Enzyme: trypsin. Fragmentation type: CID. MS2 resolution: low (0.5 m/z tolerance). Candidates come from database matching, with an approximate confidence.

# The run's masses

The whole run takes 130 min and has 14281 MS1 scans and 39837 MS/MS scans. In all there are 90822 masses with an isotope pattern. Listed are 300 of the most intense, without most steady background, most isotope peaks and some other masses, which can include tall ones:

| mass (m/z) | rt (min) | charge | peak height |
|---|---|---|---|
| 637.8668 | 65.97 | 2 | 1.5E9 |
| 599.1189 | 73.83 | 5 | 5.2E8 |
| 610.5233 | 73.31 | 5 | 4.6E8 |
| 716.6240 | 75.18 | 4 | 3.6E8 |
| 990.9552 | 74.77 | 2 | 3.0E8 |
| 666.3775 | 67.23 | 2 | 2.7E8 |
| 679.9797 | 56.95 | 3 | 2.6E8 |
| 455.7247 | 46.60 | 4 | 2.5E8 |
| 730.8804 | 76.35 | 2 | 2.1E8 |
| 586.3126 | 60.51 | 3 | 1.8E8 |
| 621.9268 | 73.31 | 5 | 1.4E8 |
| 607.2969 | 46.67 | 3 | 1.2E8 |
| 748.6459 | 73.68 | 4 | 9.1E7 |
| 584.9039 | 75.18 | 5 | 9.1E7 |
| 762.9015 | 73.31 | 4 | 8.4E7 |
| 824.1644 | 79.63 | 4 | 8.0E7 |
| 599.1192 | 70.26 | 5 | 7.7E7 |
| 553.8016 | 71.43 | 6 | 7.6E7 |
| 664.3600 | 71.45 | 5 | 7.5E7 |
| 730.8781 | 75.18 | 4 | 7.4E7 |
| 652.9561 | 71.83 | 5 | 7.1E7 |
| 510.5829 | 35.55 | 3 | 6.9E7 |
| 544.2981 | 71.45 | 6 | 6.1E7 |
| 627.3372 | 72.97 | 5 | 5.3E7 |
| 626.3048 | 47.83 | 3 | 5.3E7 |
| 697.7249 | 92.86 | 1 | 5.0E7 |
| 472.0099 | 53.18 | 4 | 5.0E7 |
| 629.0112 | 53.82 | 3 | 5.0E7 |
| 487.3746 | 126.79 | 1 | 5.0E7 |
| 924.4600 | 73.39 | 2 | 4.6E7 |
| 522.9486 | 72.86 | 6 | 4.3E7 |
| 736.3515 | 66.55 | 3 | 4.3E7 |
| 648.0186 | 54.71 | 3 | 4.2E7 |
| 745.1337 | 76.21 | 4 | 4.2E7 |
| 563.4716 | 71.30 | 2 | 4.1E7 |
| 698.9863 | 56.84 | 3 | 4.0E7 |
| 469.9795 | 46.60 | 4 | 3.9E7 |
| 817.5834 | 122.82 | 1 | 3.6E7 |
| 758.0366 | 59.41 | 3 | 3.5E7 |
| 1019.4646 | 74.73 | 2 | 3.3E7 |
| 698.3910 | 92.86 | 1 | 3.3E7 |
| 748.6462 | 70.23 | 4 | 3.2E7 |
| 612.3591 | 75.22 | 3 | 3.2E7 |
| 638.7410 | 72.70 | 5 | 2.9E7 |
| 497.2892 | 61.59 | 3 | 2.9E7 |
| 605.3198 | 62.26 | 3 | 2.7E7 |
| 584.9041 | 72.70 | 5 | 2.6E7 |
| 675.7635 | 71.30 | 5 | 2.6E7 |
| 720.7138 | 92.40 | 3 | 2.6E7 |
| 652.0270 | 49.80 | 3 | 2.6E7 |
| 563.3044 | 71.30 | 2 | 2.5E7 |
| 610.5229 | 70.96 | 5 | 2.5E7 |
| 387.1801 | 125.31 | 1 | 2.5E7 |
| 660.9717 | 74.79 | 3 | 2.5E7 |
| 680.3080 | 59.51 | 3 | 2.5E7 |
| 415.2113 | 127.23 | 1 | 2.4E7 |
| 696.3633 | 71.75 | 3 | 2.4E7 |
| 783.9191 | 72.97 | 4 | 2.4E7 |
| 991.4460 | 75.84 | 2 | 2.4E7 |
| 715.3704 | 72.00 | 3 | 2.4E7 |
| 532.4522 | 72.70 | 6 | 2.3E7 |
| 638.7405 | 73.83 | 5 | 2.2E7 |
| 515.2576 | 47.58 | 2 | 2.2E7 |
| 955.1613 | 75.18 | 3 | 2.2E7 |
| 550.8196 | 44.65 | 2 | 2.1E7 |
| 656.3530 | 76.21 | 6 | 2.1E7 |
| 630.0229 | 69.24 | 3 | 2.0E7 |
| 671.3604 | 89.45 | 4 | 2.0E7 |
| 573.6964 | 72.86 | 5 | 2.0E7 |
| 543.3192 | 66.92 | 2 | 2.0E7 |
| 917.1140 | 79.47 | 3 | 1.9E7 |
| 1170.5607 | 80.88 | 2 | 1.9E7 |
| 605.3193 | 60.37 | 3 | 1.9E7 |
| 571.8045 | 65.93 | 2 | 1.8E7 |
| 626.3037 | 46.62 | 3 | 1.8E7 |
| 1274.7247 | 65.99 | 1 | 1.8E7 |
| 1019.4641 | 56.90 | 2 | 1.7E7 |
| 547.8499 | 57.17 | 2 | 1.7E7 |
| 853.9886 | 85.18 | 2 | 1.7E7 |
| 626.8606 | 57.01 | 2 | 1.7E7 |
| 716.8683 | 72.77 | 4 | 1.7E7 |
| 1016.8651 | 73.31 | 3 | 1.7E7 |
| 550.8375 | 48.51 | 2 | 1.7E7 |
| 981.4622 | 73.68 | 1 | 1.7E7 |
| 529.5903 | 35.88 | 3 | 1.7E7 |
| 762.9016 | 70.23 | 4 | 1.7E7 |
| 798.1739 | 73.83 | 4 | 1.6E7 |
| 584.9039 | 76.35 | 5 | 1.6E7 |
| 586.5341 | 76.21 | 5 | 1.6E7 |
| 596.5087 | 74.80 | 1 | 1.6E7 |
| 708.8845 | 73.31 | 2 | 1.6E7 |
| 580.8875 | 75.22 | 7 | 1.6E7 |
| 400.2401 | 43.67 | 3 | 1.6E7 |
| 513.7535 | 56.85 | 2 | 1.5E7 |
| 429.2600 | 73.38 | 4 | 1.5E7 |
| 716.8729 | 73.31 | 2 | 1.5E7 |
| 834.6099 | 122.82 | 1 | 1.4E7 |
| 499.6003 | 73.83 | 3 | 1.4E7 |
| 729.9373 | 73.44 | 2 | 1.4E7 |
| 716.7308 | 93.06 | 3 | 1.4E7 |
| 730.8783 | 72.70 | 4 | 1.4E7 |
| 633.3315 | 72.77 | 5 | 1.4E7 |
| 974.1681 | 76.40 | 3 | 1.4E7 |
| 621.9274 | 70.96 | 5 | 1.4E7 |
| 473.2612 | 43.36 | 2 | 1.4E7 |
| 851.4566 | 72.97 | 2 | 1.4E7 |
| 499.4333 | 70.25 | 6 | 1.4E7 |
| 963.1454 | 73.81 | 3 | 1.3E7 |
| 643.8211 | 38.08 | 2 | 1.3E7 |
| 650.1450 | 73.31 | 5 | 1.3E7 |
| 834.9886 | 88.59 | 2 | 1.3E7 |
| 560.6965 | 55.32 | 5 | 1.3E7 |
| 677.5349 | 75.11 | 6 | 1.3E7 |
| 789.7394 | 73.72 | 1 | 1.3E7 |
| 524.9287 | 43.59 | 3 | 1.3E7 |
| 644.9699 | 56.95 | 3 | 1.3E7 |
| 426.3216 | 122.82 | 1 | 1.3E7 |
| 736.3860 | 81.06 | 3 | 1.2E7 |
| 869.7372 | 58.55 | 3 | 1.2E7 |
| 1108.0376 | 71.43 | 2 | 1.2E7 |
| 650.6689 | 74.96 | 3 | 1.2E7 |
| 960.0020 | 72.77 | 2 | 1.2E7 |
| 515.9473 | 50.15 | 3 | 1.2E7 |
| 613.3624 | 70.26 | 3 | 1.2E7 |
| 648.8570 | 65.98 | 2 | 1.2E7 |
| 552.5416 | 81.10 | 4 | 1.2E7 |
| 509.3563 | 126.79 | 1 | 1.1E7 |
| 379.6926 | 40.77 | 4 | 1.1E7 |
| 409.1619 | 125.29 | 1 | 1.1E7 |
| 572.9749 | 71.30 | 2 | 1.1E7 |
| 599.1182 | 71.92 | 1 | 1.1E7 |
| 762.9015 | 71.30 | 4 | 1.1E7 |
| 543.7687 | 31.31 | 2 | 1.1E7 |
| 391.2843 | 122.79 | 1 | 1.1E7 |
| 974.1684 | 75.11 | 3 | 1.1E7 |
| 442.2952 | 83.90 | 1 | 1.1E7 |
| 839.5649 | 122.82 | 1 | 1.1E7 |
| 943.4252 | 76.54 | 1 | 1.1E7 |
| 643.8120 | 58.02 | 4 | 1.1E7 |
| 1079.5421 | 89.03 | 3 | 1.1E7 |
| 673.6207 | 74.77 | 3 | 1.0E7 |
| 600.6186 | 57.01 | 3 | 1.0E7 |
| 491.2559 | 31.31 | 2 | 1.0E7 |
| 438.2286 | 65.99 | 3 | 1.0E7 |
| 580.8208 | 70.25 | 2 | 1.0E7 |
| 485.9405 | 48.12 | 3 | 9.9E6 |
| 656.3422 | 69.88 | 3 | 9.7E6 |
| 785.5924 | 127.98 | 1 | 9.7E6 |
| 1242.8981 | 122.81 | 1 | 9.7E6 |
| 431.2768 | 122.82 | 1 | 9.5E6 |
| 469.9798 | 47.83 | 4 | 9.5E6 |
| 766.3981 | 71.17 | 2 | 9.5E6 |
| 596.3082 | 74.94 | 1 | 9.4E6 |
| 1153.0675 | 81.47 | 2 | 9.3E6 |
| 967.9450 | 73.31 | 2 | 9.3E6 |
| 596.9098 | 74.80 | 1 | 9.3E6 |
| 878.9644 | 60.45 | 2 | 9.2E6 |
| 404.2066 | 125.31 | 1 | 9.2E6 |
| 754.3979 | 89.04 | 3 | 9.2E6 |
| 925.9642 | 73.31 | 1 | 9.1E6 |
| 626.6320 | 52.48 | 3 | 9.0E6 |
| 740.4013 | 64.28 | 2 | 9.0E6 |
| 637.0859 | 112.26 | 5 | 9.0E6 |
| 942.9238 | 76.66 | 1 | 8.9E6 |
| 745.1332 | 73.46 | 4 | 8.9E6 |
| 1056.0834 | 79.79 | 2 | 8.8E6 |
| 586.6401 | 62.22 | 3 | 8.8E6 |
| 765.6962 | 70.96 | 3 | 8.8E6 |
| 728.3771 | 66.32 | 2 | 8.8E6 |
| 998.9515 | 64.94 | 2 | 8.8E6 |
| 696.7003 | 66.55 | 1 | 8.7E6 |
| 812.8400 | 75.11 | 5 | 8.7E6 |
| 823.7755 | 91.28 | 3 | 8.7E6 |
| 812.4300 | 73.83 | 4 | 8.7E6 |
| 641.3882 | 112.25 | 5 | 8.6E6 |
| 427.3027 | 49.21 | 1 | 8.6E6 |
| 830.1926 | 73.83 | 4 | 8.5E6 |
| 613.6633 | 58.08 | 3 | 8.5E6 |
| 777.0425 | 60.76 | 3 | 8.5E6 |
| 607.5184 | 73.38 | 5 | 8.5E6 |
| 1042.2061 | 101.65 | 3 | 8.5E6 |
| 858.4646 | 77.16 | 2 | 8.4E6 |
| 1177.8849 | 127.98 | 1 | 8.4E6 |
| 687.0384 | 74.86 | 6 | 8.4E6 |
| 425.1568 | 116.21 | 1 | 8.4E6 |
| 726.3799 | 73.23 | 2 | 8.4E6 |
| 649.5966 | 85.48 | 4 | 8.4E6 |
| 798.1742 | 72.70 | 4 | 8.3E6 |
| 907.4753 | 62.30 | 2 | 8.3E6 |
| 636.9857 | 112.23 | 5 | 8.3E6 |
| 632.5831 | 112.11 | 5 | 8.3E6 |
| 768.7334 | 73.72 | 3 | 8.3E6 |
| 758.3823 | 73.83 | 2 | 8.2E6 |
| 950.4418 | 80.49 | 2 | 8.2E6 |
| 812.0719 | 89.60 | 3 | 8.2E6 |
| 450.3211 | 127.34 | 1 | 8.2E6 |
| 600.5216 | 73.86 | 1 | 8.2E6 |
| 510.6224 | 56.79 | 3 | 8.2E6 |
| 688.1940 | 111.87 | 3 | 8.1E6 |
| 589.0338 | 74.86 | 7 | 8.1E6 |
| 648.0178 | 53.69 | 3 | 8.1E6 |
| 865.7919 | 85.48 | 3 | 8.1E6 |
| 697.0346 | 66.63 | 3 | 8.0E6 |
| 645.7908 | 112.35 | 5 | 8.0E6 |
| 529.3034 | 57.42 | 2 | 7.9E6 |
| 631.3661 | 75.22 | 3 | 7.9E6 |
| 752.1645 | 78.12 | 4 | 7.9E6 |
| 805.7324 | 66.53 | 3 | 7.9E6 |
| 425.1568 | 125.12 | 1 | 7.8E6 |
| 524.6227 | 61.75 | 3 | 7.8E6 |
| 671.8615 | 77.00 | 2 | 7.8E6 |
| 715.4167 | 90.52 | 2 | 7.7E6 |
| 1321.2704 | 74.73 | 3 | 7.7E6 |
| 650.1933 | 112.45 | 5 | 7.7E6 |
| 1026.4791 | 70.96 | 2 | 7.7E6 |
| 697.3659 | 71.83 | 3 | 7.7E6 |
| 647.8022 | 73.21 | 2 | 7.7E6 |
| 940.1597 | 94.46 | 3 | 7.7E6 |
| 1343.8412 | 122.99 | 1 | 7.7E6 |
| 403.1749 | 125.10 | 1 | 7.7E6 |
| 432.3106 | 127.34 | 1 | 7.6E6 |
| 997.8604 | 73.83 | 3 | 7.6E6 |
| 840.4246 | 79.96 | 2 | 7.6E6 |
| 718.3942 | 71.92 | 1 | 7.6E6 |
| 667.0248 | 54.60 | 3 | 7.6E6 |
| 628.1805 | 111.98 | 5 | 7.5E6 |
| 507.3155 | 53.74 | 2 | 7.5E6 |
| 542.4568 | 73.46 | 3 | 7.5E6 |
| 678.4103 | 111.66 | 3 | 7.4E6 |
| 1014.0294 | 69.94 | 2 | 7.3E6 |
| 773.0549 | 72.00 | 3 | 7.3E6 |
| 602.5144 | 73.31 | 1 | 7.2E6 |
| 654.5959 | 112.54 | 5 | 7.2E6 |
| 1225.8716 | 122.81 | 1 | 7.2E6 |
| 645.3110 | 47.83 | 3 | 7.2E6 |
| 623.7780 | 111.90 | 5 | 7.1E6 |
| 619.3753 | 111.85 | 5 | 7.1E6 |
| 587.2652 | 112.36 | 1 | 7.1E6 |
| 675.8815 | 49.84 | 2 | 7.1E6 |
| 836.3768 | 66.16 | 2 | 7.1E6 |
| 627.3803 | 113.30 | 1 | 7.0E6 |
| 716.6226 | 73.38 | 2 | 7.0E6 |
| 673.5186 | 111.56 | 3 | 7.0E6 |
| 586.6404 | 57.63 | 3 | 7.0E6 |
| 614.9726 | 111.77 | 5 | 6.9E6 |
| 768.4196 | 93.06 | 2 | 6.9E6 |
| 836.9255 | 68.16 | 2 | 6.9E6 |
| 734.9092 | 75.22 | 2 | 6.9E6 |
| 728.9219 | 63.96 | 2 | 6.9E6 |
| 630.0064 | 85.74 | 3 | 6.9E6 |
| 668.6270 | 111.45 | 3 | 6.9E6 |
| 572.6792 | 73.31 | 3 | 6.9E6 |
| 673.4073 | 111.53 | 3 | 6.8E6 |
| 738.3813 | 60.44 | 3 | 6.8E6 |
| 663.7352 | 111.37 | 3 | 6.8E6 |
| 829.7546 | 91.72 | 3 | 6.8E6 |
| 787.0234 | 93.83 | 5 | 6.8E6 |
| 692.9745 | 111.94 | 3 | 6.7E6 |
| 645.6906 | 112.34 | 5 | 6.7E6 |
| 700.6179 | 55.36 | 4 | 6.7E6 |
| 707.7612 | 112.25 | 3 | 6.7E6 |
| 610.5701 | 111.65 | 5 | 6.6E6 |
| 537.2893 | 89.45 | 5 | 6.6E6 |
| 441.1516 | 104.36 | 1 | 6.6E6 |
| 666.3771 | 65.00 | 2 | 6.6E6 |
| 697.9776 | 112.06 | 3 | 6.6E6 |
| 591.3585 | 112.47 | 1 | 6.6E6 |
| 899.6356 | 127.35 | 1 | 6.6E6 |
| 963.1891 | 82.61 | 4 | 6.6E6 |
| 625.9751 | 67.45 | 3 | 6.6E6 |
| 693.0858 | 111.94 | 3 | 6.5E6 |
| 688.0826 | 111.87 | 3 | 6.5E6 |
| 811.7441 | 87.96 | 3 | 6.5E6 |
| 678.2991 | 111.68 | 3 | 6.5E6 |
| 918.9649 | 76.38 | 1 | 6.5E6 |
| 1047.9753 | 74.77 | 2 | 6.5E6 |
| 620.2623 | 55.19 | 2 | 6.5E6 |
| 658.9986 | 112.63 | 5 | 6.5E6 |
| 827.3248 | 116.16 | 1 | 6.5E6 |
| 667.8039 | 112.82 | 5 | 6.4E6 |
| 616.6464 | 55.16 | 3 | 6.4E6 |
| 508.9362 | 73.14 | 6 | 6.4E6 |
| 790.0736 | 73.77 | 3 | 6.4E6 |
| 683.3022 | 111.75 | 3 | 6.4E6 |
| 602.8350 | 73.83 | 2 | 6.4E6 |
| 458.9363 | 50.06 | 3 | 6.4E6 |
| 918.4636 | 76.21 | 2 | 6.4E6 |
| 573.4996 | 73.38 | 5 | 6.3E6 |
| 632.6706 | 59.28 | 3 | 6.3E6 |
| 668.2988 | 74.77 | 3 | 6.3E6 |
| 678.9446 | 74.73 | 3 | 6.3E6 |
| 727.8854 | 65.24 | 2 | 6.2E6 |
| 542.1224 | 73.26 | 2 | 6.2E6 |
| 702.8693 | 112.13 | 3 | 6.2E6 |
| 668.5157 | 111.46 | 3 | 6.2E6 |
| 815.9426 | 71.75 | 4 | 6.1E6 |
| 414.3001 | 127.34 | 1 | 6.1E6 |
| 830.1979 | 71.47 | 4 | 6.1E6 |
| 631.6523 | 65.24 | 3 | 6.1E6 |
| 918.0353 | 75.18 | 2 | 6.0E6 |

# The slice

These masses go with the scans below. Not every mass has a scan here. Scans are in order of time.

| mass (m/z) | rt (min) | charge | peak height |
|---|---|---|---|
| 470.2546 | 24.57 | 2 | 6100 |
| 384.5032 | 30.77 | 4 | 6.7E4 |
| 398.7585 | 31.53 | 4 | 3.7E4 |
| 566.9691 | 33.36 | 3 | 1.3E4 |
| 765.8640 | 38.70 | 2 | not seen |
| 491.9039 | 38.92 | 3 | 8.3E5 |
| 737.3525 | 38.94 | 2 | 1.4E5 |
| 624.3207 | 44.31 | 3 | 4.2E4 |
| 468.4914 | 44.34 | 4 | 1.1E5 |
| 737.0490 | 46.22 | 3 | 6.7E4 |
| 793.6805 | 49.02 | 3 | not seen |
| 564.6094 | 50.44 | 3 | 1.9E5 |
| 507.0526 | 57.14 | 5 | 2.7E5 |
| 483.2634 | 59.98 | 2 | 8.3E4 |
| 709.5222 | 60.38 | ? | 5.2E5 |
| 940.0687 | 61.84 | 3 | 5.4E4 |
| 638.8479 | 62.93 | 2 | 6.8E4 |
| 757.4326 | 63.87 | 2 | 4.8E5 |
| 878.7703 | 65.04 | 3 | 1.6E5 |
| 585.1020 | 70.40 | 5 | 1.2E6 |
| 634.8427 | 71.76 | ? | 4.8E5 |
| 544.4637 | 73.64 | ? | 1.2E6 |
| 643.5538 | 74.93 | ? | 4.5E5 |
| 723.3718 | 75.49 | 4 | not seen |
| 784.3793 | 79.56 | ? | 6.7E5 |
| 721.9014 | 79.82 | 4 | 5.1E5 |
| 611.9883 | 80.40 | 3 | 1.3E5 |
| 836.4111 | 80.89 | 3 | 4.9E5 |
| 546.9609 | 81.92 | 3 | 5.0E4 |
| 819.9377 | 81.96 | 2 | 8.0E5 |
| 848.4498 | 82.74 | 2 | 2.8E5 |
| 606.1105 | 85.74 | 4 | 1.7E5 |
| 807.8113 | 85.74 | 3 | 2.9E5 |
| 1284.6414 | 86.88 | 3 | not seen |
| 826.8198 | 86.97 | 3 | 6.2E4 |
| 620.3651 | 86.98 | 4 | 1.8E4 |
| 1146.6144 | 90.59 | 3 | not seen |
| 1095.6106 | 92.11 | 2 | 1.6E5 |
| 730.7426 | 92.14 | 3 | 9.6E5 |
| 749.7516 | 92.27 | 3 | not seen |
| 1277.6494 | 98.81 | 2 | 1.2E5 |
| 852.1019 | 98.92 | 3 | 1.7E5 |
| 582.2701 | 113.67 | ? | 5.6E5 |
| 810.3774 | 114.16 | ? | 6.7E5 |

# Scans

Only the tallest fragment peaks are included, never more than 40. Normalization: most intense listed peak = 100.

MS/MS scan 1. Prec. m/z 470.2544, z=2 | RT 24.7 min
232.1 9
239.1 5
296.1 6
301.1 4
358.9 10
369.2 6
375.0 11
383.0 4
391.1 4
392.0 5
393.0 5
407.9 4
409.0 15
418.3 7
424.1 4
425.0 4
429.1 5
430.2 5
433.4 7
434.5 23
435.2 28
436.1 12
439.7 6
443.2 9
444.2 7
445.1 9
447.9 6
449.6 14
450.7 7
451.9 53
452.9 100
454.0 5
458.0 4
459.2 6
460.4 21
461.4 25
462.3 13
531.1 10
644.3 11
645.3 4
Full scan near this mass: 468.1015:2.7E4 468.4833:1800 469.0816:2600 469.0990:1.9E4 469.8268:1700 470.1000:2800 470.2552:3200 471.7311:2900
Leading candidate: (cam)-THIALDGR
P(correct): 0.65
Competing matches: TH(cam)IALDGR (prob. 0.10)
Matched peaks, assuming the first: 232.1 -> y2+, 531.1 -> y5+, 644.3 -> y6+, 296.1 -> b2+, 409.0 -> b3+, 443.2 -> y4-NH3+, 461.4 -> prec-H2O++, 645.3 -> y6+ iso1

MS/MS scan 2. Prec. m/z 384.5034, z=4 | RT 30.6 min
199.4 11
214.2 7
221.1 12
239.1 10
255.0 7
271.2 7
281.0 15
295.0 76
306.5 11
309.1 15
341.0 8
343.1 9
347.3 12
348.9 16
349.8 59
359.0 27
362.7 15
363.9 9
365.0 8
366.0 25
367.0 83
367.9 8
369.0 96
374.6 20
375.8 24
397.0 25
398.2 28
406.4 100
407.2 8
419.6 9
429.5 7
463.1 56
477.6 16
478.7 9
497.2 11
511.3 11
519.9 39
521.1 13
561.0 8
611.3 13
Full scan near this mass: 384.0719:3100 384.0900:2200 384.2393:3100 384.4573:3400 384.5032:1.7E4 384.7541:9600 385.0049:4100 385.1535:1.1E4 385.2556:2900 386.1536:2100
Leading candidate: RLQVNILVKPARK
P(correct): 0.98
Matched peaks: 349.8 -> y6++, 406.4 -> y7++, 271.2 -> y7+++, 463.1 -> y8++, 309.1 -> y8+++, 519.9 -> y9++, 398.2 -> b3+, 497.2 -> b4+, 611.3 -> b5+, 362.7 -> b6++, 419.6 -> b7++

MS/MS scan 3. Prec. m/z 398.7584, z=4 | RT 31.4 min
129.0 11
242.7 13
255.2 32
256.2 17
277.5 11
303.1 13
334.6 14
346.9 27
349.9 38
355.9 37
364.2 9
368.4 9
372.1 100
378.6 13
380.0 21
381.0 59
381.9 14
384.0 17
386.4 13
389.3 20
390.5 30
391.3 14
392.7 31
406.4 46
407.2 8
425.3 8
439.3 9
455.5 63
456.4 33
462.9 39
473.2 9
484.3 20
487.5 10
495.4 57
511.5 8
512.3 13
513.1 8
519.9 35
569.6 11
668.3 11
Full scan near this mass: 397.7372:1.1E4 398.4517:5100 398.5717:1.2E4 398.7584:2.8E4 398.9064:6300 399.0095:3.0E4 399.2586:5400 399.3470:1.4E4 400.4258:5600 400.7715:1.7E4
Relative to scan 2, the neutral mass is about 57.02 Da heavier. The peaks in common include that scan's y6++, y7++, y8++ and y9++. Shifted by that mass: scan 2's b5+ to 668.3.
Leading candidate: (cam)-RLQVNILVKPARK
P(correct): 0.70
Matched peaks: 303.1 -> y2+, 349.9 -> y6++, 406.4 -> y7++, 462.9 -> y8++, 519.9 -> y9++, 569.6 -> y10++, 380.0 -> y10+++, 668.3 -> b5+, 334.6 -> b5++, 129.0 -> y1-H2O+

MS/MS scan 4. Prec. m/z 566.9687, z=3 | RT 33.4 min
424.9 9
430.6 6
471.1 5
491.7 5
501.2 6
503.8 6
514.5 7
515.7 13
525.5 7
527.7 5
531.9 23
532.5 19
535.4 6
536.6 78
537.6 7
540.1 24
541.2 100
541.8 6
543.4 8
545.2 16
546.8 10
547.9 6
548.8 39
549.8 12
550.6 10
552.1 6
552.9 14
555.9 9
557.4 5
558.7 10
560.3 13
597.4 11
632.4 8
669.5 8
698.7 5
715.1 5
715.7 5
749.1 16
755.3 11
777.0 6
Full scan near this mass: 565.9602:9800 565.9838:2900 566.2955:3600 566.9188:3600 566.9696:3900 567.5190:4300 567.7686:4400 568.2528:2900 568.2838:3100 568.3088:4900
Leading candidate: (cam)-LRENVFQEHQTLK
P(correct): 0.30
Matched peaks: 755.3 -> y6+, 515.7 -> y8++, 669.5 -> b5+, 777.0 -> b12++

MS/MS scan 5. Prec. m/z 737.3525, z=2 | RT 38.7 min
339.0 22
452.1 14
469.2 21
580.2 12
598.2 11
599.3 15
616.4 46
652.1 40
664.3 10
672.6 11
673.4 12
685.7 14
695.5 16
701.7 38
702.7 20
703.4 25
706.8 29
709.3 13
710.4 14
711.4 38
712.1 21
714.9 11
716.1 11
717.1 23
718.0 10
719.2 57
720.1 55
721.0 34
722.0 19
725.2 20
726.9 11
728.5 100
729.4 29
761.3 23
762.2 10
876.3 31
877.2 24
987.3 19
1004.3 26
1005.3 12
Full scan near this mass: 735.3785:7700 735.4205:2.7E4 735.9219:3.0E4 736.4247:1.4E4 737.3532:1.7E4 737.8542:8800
Leading candidate: EINLQDYEGHQK
P(correct): 0.99
Matched peaks: 469.2 -> y4+, 761.3 -> y6+, 876.3 -> y7+, 1004.3 -> y8+, 616.4 -> y10++, 339.0 -> b3-H2O+, 452.1 -> y4-NH3+ or b4-H2O+, 580.2 -> y5-H2O+ or b5-H2O+, 598.2 -> y5+ or b5+, 987.3 -> b8-H2O+ or y8-NH3+, 728.5 -> prec-H2O++, 762.2 -> y6+ iso1

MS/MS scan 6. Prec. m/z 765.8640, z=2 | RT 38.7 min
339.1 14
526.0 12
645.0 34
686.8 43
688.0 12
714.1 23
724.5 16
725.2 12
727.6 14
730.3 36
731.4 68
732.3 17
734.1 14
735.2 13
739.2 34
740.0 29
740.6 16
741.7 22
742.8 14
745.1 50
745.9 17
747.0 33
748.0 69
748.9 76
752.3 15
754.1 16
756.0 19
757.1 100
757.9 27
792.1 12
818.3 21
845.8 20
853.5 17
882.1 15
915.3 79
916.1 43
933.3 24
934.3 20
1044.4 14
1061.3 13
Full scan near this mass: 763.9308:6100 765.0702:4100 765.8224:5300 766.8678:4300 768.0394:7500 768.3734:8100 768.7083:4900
Leading candidate: EINLQDYEGH(cam)QK
P(correct): 0.30
Matched peaks: 818.3 -> y6+, 933.3 -> y7+, 1061.3 -> y8+, 645.0 -> y10++, 339.1 -> b3-H2O+, 1044.4 -> b9-H2O+ or y8-NH3+, 757.1 -> prec-H2O++

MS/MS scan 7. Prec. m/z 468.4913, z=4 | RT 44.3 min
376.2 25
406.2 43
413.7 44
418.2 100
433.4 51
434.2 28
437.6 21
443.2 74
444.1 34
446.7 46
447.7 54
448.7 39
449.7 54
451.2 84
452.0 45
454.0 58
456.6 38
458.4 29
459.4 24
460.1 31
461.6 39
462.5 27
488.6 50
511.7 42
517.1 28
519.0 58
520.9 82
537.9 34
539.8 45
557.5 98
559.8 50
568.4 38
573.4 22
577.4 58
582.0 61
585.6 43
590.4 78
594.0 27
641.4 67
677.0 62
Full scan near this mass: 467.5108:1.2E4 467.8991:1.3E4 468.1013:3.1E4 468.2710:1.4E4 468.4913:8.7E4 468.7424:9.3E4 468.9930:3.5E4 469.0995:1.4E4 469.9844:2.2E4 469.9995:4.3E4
Leading candidate: SDDRDHLNSLQALMKK
P(correct): 0.99
Matched peaks: 406.2 -> y3+, 590.4 -> y5+, 460.1 -> y8++, 517.1 -> y9++, 573.4 -> y10++, 520.9 -> b9++, 577.4 -> b10++, 641.4 -> b11++, 677.0 -> b12++

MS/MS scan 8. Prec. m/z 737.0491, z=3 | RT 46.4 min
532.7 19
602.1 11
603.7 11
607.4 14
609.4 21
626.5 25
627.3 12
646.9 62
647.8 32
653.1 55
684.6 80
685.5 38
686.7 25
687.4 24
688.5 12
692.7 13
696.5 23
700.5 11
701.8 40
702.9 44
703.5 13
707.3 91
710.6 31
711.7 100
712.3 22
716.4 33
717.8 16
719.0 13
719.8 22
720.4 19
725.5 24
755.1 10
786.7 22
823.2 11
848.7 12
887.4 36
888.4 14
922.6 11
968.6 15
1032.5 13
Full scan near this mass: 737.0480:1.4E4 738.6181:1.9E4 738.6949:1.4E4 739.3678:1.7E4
Leading candidate: (cam)-MREIVHIQIGQC(cam)GNQIGAK
P(correct): 0.25
Competing matches: M(cam)REIVHIQIGQC(cam)GNQIGAK (prob. 0.05)
Matched peaks, assuming the first: 687.4 -> y7+, 1032.5 -> y10+, 823.2 -> b6+, 688.5 -> y7+ iso1

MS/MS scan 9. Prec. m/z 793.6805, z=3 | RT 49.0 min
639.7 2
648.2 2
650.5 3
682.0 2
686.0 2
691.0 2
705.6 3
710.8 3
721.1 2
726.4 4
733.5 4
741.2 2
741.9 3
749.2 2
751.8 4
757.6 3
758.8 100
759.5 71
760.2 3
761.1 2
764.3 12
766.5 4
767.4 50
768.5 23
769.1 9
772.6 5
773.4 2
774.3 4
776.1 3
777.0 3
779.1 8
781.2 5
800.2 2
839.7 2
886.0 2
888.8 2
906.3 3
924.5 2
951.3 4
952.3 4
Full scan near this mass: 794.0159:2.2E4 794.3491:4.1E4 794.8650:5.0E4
Leading candidate: no peptide assigned

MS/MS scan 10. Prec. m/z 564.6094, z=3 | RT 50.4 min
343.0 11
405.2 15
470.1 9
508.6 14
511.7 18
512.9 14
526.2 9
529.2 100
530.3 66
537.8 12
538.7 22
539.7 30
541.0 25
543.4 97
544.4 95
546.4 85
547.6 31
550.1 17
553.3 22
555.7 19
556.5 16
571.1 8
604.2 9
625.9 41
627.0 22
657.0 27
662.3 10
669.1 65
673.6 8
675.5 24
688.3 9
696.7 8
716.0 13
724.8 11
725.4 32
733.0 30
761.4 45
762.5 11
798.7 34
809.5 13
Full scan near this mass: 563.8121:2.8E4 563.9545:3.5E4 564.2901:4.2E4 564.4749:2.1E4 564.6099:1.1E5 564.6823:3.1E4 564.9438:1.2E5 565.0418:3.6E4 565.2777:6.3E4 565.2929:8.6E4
Leading candidate: (cam)-LGDVYVNDAFGTAHR
P(correct): 0.35
Matched peaks: 688.3 -> y6+, 625.9 -> y11++, 675.5 -> y12++, 733.0 -> y13++, 761.4 -> y14++, 343.0 -> b3+

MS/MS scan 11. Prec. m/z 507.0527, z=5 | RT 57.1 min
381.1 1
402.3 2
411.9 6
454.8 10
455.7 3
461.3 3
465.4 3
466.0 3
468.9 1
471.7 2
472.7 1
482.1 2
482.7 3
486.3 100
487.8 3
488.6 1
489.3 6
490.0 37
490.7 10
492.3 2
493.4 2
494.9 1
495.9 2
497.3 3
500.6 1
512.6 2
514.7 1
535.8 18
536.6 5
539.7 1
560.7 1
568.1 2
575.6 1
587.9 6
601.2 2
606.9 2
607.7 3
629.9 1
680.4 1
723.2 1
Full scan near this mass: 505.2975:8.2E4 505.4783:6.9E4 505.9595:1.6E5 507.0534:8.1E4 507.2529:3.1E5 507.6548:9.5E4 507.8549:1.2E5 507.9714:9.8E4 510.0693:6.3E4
Leading candidate: no reliable match

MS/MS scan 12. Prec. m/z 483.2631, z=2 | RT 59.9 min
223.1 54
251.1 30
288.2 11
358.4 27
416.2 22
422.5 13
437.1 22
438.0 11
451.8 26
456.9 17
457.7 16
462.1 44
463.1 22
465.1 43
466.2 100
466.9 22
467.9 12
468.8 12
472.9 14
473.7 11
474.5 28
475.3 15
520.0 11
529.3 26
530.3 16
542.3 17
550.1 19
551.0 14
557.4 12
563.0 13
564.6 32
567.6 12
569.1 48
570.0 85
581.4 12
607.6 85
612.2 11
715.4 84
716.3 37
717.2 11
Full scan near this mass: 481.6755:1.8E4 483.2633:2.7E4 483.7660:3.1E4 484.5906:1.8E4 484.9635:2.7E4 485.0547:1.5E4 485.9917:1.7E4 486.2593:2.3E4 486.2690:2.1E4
Leading candidate: SYWLQLR
P(correct): 0.60
Matched peaks: 288.2 -> y2+, 416.2 -> y3+, 529.3 -> y4+, 715.4 -> y5+, 358.4 -> y5++, 251.1 -> b2+, 437.1 -> b3+, 550.1 -> b4+, 223.1 -> a2+, 716.3 -> y5+ iso1

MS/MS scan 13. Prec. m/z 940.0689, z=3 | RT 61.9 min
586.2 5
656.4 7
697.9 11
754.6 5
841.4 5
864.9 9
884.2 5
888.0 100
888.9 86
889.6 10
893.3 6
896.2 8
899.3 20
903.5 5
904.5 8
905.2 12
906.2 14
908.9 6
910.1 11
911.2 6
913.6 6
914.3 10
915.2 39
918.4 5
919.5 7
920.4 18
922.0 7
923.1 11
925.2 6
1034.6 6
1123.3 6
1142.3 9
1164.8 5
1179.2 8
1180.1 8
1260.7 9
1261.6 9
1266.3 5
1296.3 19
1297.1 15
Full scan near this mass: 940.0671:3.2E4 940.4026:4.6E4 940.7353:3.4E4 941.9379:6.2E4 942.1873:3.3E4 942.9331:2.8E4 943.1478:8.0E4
Leading candidate: (cam)-GLAYC(cam)ETHYNQLFGDVC(cam)FHC(cam)NR
P(correct): 0.65
Matched peaks: 586.2 -> y4+, 893.3 -> y6+, 915.2 -> y14++, 1179.2 -> y18++, 1260.7 -> y19++, 1296.3 -> y20++, 697.9 -> b11++, 754.6 -> b12++, 914.3 -> b15++

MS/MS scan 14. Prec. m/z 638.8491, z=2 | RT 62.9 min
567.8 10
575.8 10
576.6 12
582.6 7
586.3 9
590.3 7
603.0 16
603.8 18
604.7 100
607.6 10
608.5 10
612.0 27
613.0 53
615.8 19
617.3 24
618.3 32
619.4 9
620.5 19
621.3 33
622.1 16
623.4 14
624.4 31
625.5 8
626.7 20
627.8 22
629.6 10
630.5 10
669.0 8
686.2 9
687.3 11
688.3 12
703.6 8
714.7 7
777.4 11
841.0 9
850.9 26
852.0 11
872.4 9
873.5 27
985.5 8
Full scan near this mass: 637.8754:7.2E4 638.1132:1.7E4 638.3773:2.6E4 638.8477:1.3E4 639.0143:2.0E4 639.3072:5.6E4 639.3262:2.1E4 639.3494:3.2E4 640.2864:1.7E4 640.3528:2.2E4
Leading candidate: (cam)-FSLNDALLAQK
P(correct): 0.35
Matched peaks: 872.4 -> y8+, 617.3 -> b5-NH3+, 687.3 -> b6-H2O+, 688.3 -> b6-NH3+, 985.5 -> y9+ or b9-NH3+

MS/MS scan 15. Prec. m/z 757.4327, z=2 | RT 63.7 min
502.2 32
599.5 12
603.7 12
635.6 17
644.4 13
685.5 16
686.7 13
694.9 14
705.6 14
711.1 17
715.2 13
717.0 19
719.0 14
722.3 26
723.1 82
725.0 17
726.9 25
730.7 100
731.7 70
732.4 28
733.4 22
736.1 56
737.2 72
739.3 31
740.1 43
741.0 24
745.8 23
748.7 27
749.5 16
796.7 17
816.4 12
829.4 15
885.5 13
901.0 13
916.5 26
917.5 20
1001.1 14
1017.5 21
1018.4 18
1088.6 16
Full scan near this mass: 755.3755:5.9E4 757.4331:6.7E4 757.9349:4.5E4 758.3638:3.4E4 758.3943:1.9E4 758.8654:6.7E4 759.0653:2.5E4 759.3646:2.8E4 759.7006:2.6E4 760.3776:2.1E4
Leading candidate: ILAQATSD(cam)LVNAIK
P(correct): 0.20
Competing matches: ILAQATSDLVNAIK(cam) (prob. 0.10)
Matched peaks, assuming the first: 829.4 -> y7+, 916.5 -> y8+, 1017.5 -> y9+, 1088.6 -> y10+, 644.4 -> y12++, 685.5 -> b7+, 748.7 -> prec-H2O++

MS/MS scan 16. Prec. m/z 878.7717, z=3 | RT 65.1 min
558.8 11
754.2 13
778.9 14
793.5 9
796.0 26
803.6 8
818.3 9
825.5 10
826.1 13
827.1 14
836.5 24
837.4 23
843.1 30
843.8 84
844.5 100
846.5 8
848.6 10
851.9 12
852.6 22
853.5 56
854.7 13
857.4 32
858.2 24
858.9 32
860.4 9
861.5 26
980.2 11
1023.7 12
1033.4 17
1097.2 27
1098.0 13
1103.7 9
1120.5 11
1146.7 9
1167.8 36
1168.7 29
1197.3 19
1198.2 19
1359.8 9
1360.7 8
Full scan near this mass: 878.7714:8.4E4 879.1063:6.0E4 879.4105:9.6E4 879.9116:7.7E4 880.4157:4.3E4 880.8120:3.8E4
Leading candidate: WIGAMEDQLRSDDLGKDLTTVNR isolated at M+1
P(correct): 0.65
Matched peaks: 818.3 -> y7+, 558.8 -> y10++, 851.9 -> y15++, 1103.7 -> y19++, 1167.8 -> y21++, 778.9 -> y21+++, 844.5 -> b15++, 843.1 -> y15-H2O++

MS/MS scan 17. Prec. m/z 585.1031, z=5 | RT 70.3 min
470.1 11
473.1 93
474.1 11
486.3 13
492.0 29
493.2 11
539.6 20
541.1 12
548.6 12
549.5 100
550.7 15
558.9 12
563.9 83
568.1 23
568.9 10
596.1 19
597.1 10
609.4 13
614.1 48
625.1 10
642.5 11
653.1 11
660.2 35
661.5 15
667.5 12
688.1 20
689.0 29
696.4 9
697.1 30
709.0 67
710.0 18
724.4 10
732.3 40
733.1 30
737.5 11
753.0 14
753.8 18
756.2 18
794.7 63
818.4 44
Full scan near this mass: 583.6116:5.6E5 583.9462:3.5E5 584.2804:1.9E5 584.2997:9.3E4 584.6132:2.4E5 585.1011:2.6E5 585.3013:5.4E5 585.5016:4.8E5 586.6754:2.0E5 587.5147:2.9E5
Leading candidate: not identified

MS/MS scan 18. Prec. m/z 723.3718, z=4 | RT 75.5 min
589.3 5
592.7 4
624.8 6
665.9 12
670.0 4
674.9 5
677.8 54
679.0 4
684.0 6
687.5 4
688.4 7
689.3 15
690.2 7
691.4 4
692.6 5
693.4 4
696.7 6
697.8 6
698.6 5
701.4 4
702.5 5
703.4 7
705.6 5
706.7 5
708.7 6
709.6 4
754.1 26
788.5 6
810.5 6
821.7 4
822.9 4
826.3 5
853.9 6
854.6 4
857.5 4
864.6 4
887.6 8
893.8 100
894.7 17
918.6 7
Leading candidate: LVSDINRAWESLEEAEYQRELALR
P(correct): 0.99
Matched peaks: 689.3 -> y11++, 754.1 -> y12++, 893.8 -> y22+++

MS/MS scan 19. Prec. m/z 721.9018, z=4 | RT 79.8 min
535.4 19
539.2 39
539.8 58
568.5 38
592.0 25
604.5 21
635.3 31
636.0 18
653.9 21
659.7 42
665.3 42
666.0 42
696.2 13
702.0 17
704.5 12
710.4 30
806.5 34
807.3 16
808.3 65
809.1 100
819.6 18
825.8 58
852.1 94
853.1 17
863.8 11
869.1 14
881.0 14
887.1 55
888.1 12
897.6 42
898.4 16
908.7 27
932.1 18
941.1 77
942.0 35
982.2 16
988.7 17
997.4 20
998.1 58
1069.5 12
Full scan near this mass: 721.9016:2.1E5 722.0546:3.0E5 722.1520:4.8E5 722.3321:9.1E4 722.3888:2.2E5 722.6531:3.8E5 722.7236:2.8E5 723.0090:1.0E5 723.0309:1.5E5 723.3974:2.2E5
Leading candidate: IIALGPTGAQFLSPVIVEIPH(cam)FASHGR
P(correct): 0.20
Competing matches: IIALGPTGAQFLSPVIVEIPHFASH(cam)GR (prob. 0.20)
Matched peaks, assuming the first: 604.5 -> y10++, 653.9 -> y11++, 710.4 -> y12++, 808.3 -> y14++, 852.1 -> y15++, 568.5 -> y15+++, 908.7 -> y16++, 982.2 -> y17++, 806.5 -> y22+++, 825.8 -> y23+++, 887.1 -> y25+++, 1069.5 -> b11+, 635.3 -> b13++, 539.8 -> y9++ or y14+++

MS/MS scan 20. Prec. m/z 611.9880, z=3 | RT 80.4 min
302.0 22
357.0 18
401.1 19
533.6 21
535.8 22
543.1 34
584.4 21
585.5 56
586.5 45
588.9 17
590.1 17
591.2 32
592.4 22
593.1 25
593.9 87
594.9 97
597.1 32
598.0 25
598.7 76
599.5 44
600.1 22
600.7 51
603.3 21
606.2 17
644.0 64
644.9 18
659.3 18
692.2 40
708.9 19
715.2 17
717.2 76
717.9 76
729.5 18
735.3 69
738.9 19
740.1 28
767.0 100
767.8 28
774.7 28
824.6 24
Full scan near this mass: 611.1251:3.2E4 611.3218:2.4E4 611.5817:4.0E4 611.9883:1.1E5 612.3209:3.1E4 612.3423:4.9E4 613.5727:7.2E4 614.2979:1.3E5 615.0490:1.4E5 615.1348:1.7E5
Leading candidate: WDVFSENLLADLKGAR
P(correct): 0.90
Matched peaks: 659.3 -> y6+, 535.8 -> y10++, 600.7 -> y11++, 644.0 -> y12++, 717.9 -> y13++, 767.0 -> y14++, 824.6 -> y15++, 302.0 -> b2+, 401.1 -> b3+, 606.2 -> prec-H2O+++

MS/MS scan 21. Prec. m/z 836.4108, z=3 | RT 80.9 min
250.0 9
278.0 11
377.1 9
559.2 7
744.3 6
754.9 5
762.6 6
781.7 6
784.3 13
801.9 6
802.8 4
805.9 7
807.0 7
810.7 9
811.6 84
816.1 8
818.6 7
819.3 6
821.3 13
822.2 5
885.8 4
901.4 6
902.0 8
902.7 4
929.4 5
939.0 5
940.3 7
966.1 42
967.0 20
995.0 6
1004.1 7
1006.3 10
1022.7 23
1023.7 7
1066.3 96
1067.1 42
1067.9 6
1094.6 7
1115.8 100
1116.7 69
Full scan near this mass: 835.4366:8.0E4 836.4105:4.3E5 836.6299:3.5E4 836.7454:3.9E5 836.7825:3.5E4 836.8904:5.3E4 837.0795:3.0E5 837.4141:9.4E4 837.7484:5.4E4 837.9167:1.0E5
Leading candidate: (cam)-GYVSLEDYTSFLIDKESENIK
P(correct): 0.35
Matched peaks: 762.6 -> y13++, 901.4 -> y15++, 966.1 -> y16++, 1022.7 -> y17++, 1066.3 -> y18++, 1115.8 -> y19++, 278.0 -> b2+, 377.1 -> b3+, 821.3 -> b7+, 559.2 -> b5-H2O+, 885.8 -> b15-H2O++, 250.0 -> a2+, 822.2 -> b7+ iso1

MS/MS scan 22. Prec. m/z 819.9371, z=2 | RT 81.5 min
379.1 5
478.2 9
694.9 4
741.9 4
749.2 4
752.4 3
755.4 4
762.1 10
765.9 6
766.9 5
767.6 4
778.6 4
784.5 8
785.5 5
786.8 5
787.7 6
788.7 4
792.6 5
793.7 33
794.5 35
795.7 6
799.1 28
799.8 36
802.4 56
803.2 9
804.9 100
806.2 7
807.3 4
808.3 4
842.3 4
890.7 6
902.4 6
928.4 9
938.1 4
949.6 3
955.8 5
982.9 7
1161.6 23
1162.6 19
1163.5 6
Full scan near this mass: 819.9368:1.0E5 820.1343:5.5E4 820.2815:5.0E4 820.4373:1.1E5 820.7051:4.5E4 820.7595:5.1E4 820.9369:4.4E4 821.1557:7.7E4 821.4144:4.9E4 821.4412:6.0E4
Leading candidate: SYQVPMLAQLSVFR
P(correct): 0.90
Matched peaks: 749.2 -> y6+, 1161.6 -> y10+, 694.9 -> y12++, 379.1 -> b3+, 478.2 -> b4+, 1162.6 -> y10+ iso1

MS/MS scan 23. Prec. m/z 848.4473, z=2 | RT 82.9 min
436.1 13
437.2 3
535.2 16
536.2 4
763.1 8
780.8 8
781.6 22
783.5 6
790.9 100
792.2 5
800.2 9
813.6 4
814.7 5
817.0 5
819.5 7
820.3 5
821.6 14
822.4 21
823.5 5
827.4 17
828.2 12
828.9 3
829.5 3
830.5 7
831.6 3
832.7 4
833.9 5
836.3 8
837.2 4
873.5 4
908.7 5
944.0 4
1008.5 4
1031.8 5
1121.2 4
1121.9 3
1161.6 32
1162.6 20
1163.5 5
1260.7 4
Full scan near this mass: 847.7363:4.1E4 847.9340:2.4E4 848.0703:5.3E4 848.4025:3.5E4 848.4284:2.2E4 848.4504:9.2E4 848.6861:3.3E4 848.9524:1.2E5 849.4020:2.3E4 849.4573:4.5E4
Leading candidate: (cam)-SYQVPMLAQLSVFR
P(correct): 0.40
Matched peaks: 1161.6 -> y10+, 1260.7 -> y11+, 436.1 -> b3+, 535.2 -> b4+, 437.2 -> b3+ iso1, 536.2 -> b4+ iso1, 1162.6 -> y10+ iso1

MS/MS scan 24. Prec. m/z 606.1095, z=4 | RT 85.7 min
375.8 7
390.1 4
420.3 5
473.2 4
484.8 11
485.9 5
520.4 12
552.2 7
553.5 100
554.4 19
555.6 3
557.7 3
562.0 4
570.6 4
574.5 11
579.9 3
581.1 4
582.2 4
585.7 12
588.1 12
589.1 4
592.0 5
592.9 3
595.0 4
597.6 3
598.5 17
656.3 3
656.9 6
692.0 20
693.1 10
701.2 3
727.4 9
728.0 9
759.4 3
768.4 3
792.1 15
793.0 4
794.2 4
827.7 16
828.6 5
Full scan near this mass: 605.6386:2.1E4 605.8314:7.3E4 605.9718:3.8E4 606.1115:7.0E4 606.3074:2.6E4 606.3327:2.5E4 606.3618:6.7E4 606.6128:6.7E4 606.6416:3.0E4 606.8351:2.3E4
Leading candidate: RQVLLSAAEAAEVILRVDNIIK
P(correct): 0.90
Matched peaks: 692.0 -> y12++, 727.4 -> y13++, 792.1 -> y14++, 827.7 -> y15++, 768.4 -> b7+, 484.8 -> b9++, 520.4 -> b10++, 574.5 -> b16+++

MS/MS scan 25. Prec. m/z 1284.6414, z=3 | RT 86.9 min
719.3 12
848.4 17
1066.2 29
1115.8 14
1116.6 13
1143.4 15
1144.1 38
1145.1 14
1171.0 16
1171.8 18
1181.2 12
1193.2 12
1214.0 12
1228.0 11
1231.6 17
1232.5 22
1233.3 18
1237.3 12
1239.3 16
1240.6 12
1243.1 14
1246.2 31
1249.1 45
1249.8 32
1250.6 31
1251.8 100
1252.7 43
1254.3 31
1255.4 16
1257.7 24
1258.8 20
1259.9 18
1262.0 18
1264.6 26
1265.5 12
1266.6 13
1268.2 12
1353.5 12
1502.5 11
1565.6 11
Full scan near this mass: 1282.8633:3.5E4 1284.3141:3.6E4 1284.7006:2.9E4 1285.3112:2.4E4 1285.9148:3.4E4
Leading candidate: LC(cam)GFTEAAAQAAYLVGVSDPNSQAGQQGLVEPTQFAR
P(correct): 0.60
Competing matches: LKASENVVNVNTTEDVSTTSTQSLTAETKDMALEPK (prob. 0.10)
Matched peaks, assuming the first: 719.3 -> y6+, 848.4 -> y7+, 1143.4 -> y22++, 1193.2 -> y23++, 1249.8 -> y24++

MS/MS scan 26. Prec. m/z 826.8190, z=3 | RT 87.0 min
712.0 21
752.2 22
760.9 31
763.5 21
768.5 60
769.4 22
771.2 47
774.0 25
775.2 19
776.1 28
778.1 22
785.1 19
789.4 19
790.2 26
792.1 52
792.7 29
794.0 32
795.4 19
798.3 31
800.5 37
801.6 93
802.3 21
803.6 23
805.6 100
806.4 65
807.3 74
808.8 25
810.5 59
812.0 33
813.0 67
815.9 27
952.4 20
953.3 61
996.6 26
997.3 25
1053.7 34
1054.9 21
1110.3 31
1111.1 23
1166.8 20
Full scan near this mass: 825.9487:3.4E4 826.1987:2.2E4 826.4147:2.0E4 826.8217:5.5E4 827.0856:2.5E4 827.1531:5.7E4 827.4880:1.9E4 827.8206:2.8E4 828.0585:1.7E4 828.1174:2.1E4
Leading candidate: unknown

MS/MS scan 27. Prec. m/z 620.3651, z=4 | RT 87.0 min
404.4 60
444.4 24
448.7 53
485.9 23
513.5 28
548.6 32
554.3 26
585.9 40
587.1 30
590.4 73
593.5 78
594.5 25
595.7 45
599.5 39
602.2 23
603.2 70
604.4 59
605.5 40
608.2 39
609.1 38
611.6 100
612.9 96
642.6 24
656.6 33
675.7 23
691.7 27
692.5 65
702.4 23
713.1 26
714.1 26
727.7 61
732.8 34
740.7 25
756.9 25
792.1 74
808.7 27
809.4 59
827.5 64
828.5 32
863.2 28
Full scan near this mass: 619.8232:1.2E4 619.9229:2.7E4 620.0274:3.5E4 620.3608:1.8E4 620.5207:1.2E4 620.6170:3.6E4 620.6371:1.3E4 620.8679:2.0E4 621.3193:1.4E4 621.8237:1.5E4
Compared with scan 24, this peptide measures about 57.02 Da heavier. The peaks in common include scan 24's y13++, y14++ and y15++. Moved by the same mass, divided by the ion's charge: scan 24's b9++ to 513.5.
Leading candidate: (cam)-RQVLLSAAEAAEVILRVDNIIK
P(correct): 0.65
Matched peaks: 602.2 -> y5+, 656.6 -> y11++, 727.7 -> y13++, 792.1 -> y14++, 827.5 -> y15++, 863.2 -> y16++, 642.6 -> y18+++, 554.3 -> b4+, 513.5 -> b9++, 740.7 -> b20+++

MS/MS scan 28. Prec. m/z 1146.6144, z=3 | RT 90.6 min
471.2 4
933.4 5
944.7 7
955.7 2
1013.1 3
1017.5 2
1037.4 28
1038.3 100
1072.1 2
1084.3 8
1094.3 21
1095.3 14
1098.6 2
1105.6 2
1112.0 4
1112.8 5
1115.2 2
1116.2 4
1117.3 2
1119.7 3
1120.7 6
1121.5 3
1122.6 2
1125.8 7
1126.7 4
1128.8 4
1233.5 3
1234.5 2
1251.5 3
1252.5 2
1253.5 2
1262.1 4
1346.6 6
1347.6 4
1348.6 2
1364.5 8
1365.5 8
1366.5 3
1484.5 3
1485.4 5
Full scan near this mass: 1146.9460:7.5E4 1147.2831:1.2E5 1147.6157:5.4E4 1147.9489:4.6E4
Leading candidate: SLESFLDC(cam)SLVLPPTD(cam)APSEKALLNLVPVQK
P(correct): 0.10
Competing matches: SLESFLDC(cam)SLVLPPTDAPSEK(cam)ALLNLVPVQK (prob. 0.10); SLESFLDC(cam)SLVLPPTDAPSE(cam)KALLNLVPVQK (prob. 0.10)
Matched peaks, assuming the first: 471.2 -> y4+, 1037.4 -> y19++, 1094.3 -> y20++, 1251.5 -> b11+, 1364.5 -> b12+, 1233.5 -> b11-H2O+, 1346.6 -> b12-H2O+, 1234.5 -> b11-H2O+ iso1, 1252.5 -> b11+ iso1, 1347.6 -> b12-H2O+ iso1, 1365.5 -> b12+ iso1

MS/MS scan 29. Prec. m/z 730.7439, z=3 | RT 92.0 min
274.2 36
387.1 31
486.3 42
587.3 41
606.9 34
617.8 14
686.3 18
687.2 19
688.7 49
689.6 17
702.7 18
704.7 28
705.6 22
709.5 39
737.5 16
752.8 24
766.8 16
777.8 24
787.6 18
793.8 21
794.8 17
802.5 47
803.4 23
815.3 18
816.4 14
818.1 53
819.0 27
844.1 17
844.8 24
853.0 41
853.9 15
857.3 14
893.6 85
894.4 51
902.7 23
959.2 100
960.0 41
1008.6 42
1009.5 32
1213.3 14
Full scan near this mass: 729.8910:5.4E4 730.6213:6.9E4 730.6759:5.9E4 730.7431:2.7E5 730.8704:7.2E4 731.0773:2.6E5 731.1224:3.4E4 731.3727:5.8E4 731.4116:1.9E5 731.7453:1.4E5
Leading candidate: TGLTTLAQAVQAGYEVTVLVR
P(correct): 0.99
Matched peaks: 274.2 -> y2+, 387.1 -> y3+, 486.3 -> y4+, 686.3 -> y6+, 617.8 -> y11++, 702.7 -> y13++, 766.8 -> y14++, 857.3 -> b9+, 606.9 -> b13++, 688.7 -> b14++, 752.8 -> b15++, 853.0 -> b17++, 902.7 -> b18++, 959.2 -> b19++, 1008.6 -> b20++, 844.1 -> b17-H2O++, 893.6 -> b18-H2O++, 587.3 -> y5+ or b6+, 802.5 -> y15++ or b16++

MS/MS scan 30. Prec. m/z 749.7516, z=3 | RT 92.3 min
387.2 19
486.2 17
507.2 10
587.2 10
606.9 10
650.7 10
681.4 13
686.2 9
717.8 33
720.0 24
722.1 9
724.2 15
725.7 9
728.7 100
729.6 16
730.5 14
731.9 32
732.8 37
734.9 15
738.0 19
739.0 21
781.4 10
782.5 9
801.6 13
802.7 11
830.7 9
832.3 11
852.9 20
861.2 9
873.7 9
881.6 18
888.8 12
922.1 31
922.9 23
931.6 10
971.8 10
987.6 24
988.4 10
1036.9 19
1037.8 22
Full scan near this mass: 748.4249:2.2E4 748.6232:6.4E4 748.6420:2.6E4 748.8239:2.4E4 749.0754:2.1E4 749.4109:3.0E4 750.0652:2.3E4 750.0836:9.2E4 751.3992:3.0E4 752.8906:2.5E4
Leading candidate: (cam)-TGLTTLAQAVQAGYEVTVLVR
P(correct): 0.35
Matched peaks: 387.2 -> y3+, 486.2 -> y4+, 587.2 -> y5+, 507.2 -> b10++, 606.9 -> b12++, 781.4 -> b15++, 881.6 -> b17++, 987.6 -> b19++, 922.1 -> b18-H2O++

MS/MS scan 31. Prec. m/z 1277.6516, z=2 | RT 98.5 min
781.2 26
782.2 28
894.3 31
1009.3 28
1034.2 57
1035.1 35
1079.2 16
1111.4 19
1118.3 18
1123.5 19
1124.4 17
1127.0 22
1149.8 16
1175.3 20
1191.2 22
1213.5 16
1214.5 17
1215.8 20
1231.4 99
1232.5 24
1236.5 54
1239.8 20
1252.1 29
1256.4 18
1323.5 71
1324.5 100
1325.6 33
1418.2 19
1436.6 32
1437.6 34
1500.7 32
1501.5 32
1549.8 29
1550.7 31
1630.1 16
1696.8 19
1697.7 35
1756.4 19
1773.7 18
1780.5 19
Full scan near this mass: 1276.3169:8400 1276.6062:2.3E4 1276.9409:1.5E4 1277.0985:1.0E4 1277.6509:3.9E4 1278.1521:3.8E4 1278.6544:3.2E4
Leading candidate: TGVTEPC(cam)IFLISNLDLGAFDFPK
P(correct): 0.90
Matched peaks: 781.2 -> y7+, 894.3 -> y8+, 1009.3 -> y9+, 1236.5 -> y11+, 1323.5 -> y12+, 1436.6 -> y13+, 1549.8 -> y14+, 1696.8 -> y15+, 1034.2 -> y18++, 1118.3 -> b10+, 1231.4 -> b11+, 1773.7 -> b16+, 1213.5 -> b11-H2O+, 1232.5 -> b11+ iso1, 1437.6 -> y13+ iso1, 1550.7 -> y14+ iso1

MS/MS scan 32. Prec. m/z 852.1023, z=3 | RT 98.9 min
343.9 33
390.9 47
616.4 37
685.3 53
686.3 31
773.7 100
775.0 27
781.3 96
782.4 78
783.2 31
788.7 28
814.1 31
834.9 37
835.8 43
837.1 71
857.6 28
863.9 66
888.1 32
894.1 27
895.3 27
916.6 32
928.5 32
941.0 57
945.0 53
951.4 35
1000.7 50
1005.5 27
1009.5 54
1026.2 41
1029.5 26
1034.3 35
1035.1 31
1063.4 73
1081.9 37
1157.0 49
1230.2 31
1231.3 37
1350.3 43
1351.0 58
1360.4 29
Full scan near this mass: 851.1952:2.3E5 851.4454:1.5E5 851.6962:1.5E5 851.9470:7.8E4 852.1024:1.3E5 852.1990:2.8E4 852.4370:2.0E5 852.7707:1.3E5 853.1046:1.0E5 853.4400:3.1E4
Same neutral mass as scan 31, in a different charge state and at about the same time. Shared peaks include that scan's b11+, y7+, y8+, y9+ and y18++.
Leading candidate: TGVTEPC(cam)IFLISNLDLGAFDFPK
P(correct): 0.90
Matched peaks: 390.9 -> y3+, 781.3 -> y7+, 894.1 -> y8+, 1009.5 -> y9+, 775.0 -> y14++, 1034.3 -> y18++, 1005.5 -> b9+, 1231.3 -> b11+, 616.4 -> b11++, 773.7 -> b14++, 951.4 -> b18++

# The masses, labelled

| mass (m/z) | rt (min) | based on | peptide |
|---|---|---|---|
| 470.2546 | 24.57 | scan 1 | (cam)-THIALDGR (uncertain) |
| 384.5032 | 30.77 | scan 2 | RLQVNILVKPARK |
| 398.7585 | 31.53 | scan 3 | (cam)-RLQVNILVKPARK (uncertain) |
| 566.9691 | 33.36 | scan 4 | (cam)-LRENVFQEHQTLK (only a guess) |
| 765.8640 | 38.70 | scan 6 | EINLQDYEGH(cam)QK (only a guess) |
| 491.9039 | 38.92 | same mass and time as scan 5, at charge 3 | EINLQDYEGHQK |
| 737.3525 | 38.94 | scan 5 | EINLQDYEGHQK |
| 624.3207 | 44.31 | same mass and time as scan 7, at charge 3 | SDDRDHLNSLQALMKK |
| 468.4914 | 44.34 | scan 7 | SDDRDHLNSLQALMKK |
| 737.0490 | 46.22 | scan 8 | (cam)-MREIVHIQIGQC(cam)GNQIGAK (only a guess) |
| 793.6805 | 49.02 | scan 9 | unassigned |
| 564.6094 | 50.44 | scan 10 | (cam)-LGDVYVNDAFGTAHR (only a guess) |
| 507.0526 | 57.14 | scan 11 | unassigned |
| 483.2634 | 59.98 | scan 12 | SYWLQLR (uncertain) |
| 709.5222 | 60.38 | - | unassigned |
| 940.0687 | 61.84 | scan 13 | (cam)-GLAYC(cam)ETHYNQLFGDVC(cam)FHC(cam)NR (uncertain) |
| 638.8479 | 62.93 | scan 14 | (cam)-FSLNDALLAQK (only a guess) |
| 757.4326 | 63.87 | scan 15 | ILAQATSD(cam)LVNAIK (only a guess) |
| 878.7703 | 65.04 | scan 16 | WIGAMEDQLRSDDLGKDLTTVNR isolated at M+1 (uncertain) |
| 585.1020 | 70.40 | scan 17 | unassigned |
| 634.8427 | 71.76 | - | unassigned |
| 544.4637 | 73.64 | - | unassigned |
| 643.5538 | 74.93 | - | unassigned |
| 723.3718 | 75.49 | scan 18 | LVSDINRAWESLEEAEYQRELALR |
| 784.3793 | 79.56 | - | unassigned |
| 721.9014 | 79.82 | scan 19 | IIALGPTGAQFLSPVIVEIPH(cam)FASHGR (only a guess) |
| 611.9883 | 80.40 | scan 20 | WDVFSENLLADLKGAR |
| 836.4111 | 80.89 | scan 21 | (cam)-GYVSLEDYTSFLIDKESENIK (only a guess) |
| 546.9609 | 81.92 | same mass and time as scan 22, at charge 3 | SYQVPMLAQLSVFR |
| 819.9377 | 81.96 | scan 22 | SYQVPMLAQLSVFR |
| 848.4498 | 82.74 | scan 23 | (cam)-SYQVPMLAQLSVFR (only a guess) |
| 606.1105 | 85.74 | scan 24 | RQVLLSAAEAAEVILRVDNIIK |
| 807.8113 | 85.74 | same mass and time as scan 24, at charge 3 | RQVLLSAAEAAEVILRVDNIIK |
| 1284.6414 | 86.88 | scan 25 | LC(cam)GFTEAAAQAAYLVGVSDPNSQAGQQGLVEPTQFAR (uncertain) |
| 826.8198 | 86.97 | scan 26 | unassigned |
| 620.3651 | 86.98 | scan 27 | (cam)-RQVLLSAAEAAEVILRVDNIIK (uncertain) |
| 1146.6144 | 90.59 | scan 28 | SLESFLDC(cam)SLVLPPTD(cam)APSEKALLNLVPVQK (only a guess) |
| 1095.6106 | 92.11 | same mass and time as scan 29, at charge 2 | TGLTTLAQAVQAGYEVTVLVR |
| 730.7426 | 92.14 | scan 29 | TGLTTLAQAVQAGYEVTVLVR |
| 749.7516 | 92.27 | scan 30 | (cam)-TGLTTLAQAVQAGYEVTVLVR (only a guess) |
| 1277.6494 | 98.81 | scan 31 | TGVTEPC(cam)IFLISNLDLGAFDFPK |
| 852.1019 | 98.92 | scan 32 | TGVTEPC(cam)IFLISNLDLGAFDFPK |
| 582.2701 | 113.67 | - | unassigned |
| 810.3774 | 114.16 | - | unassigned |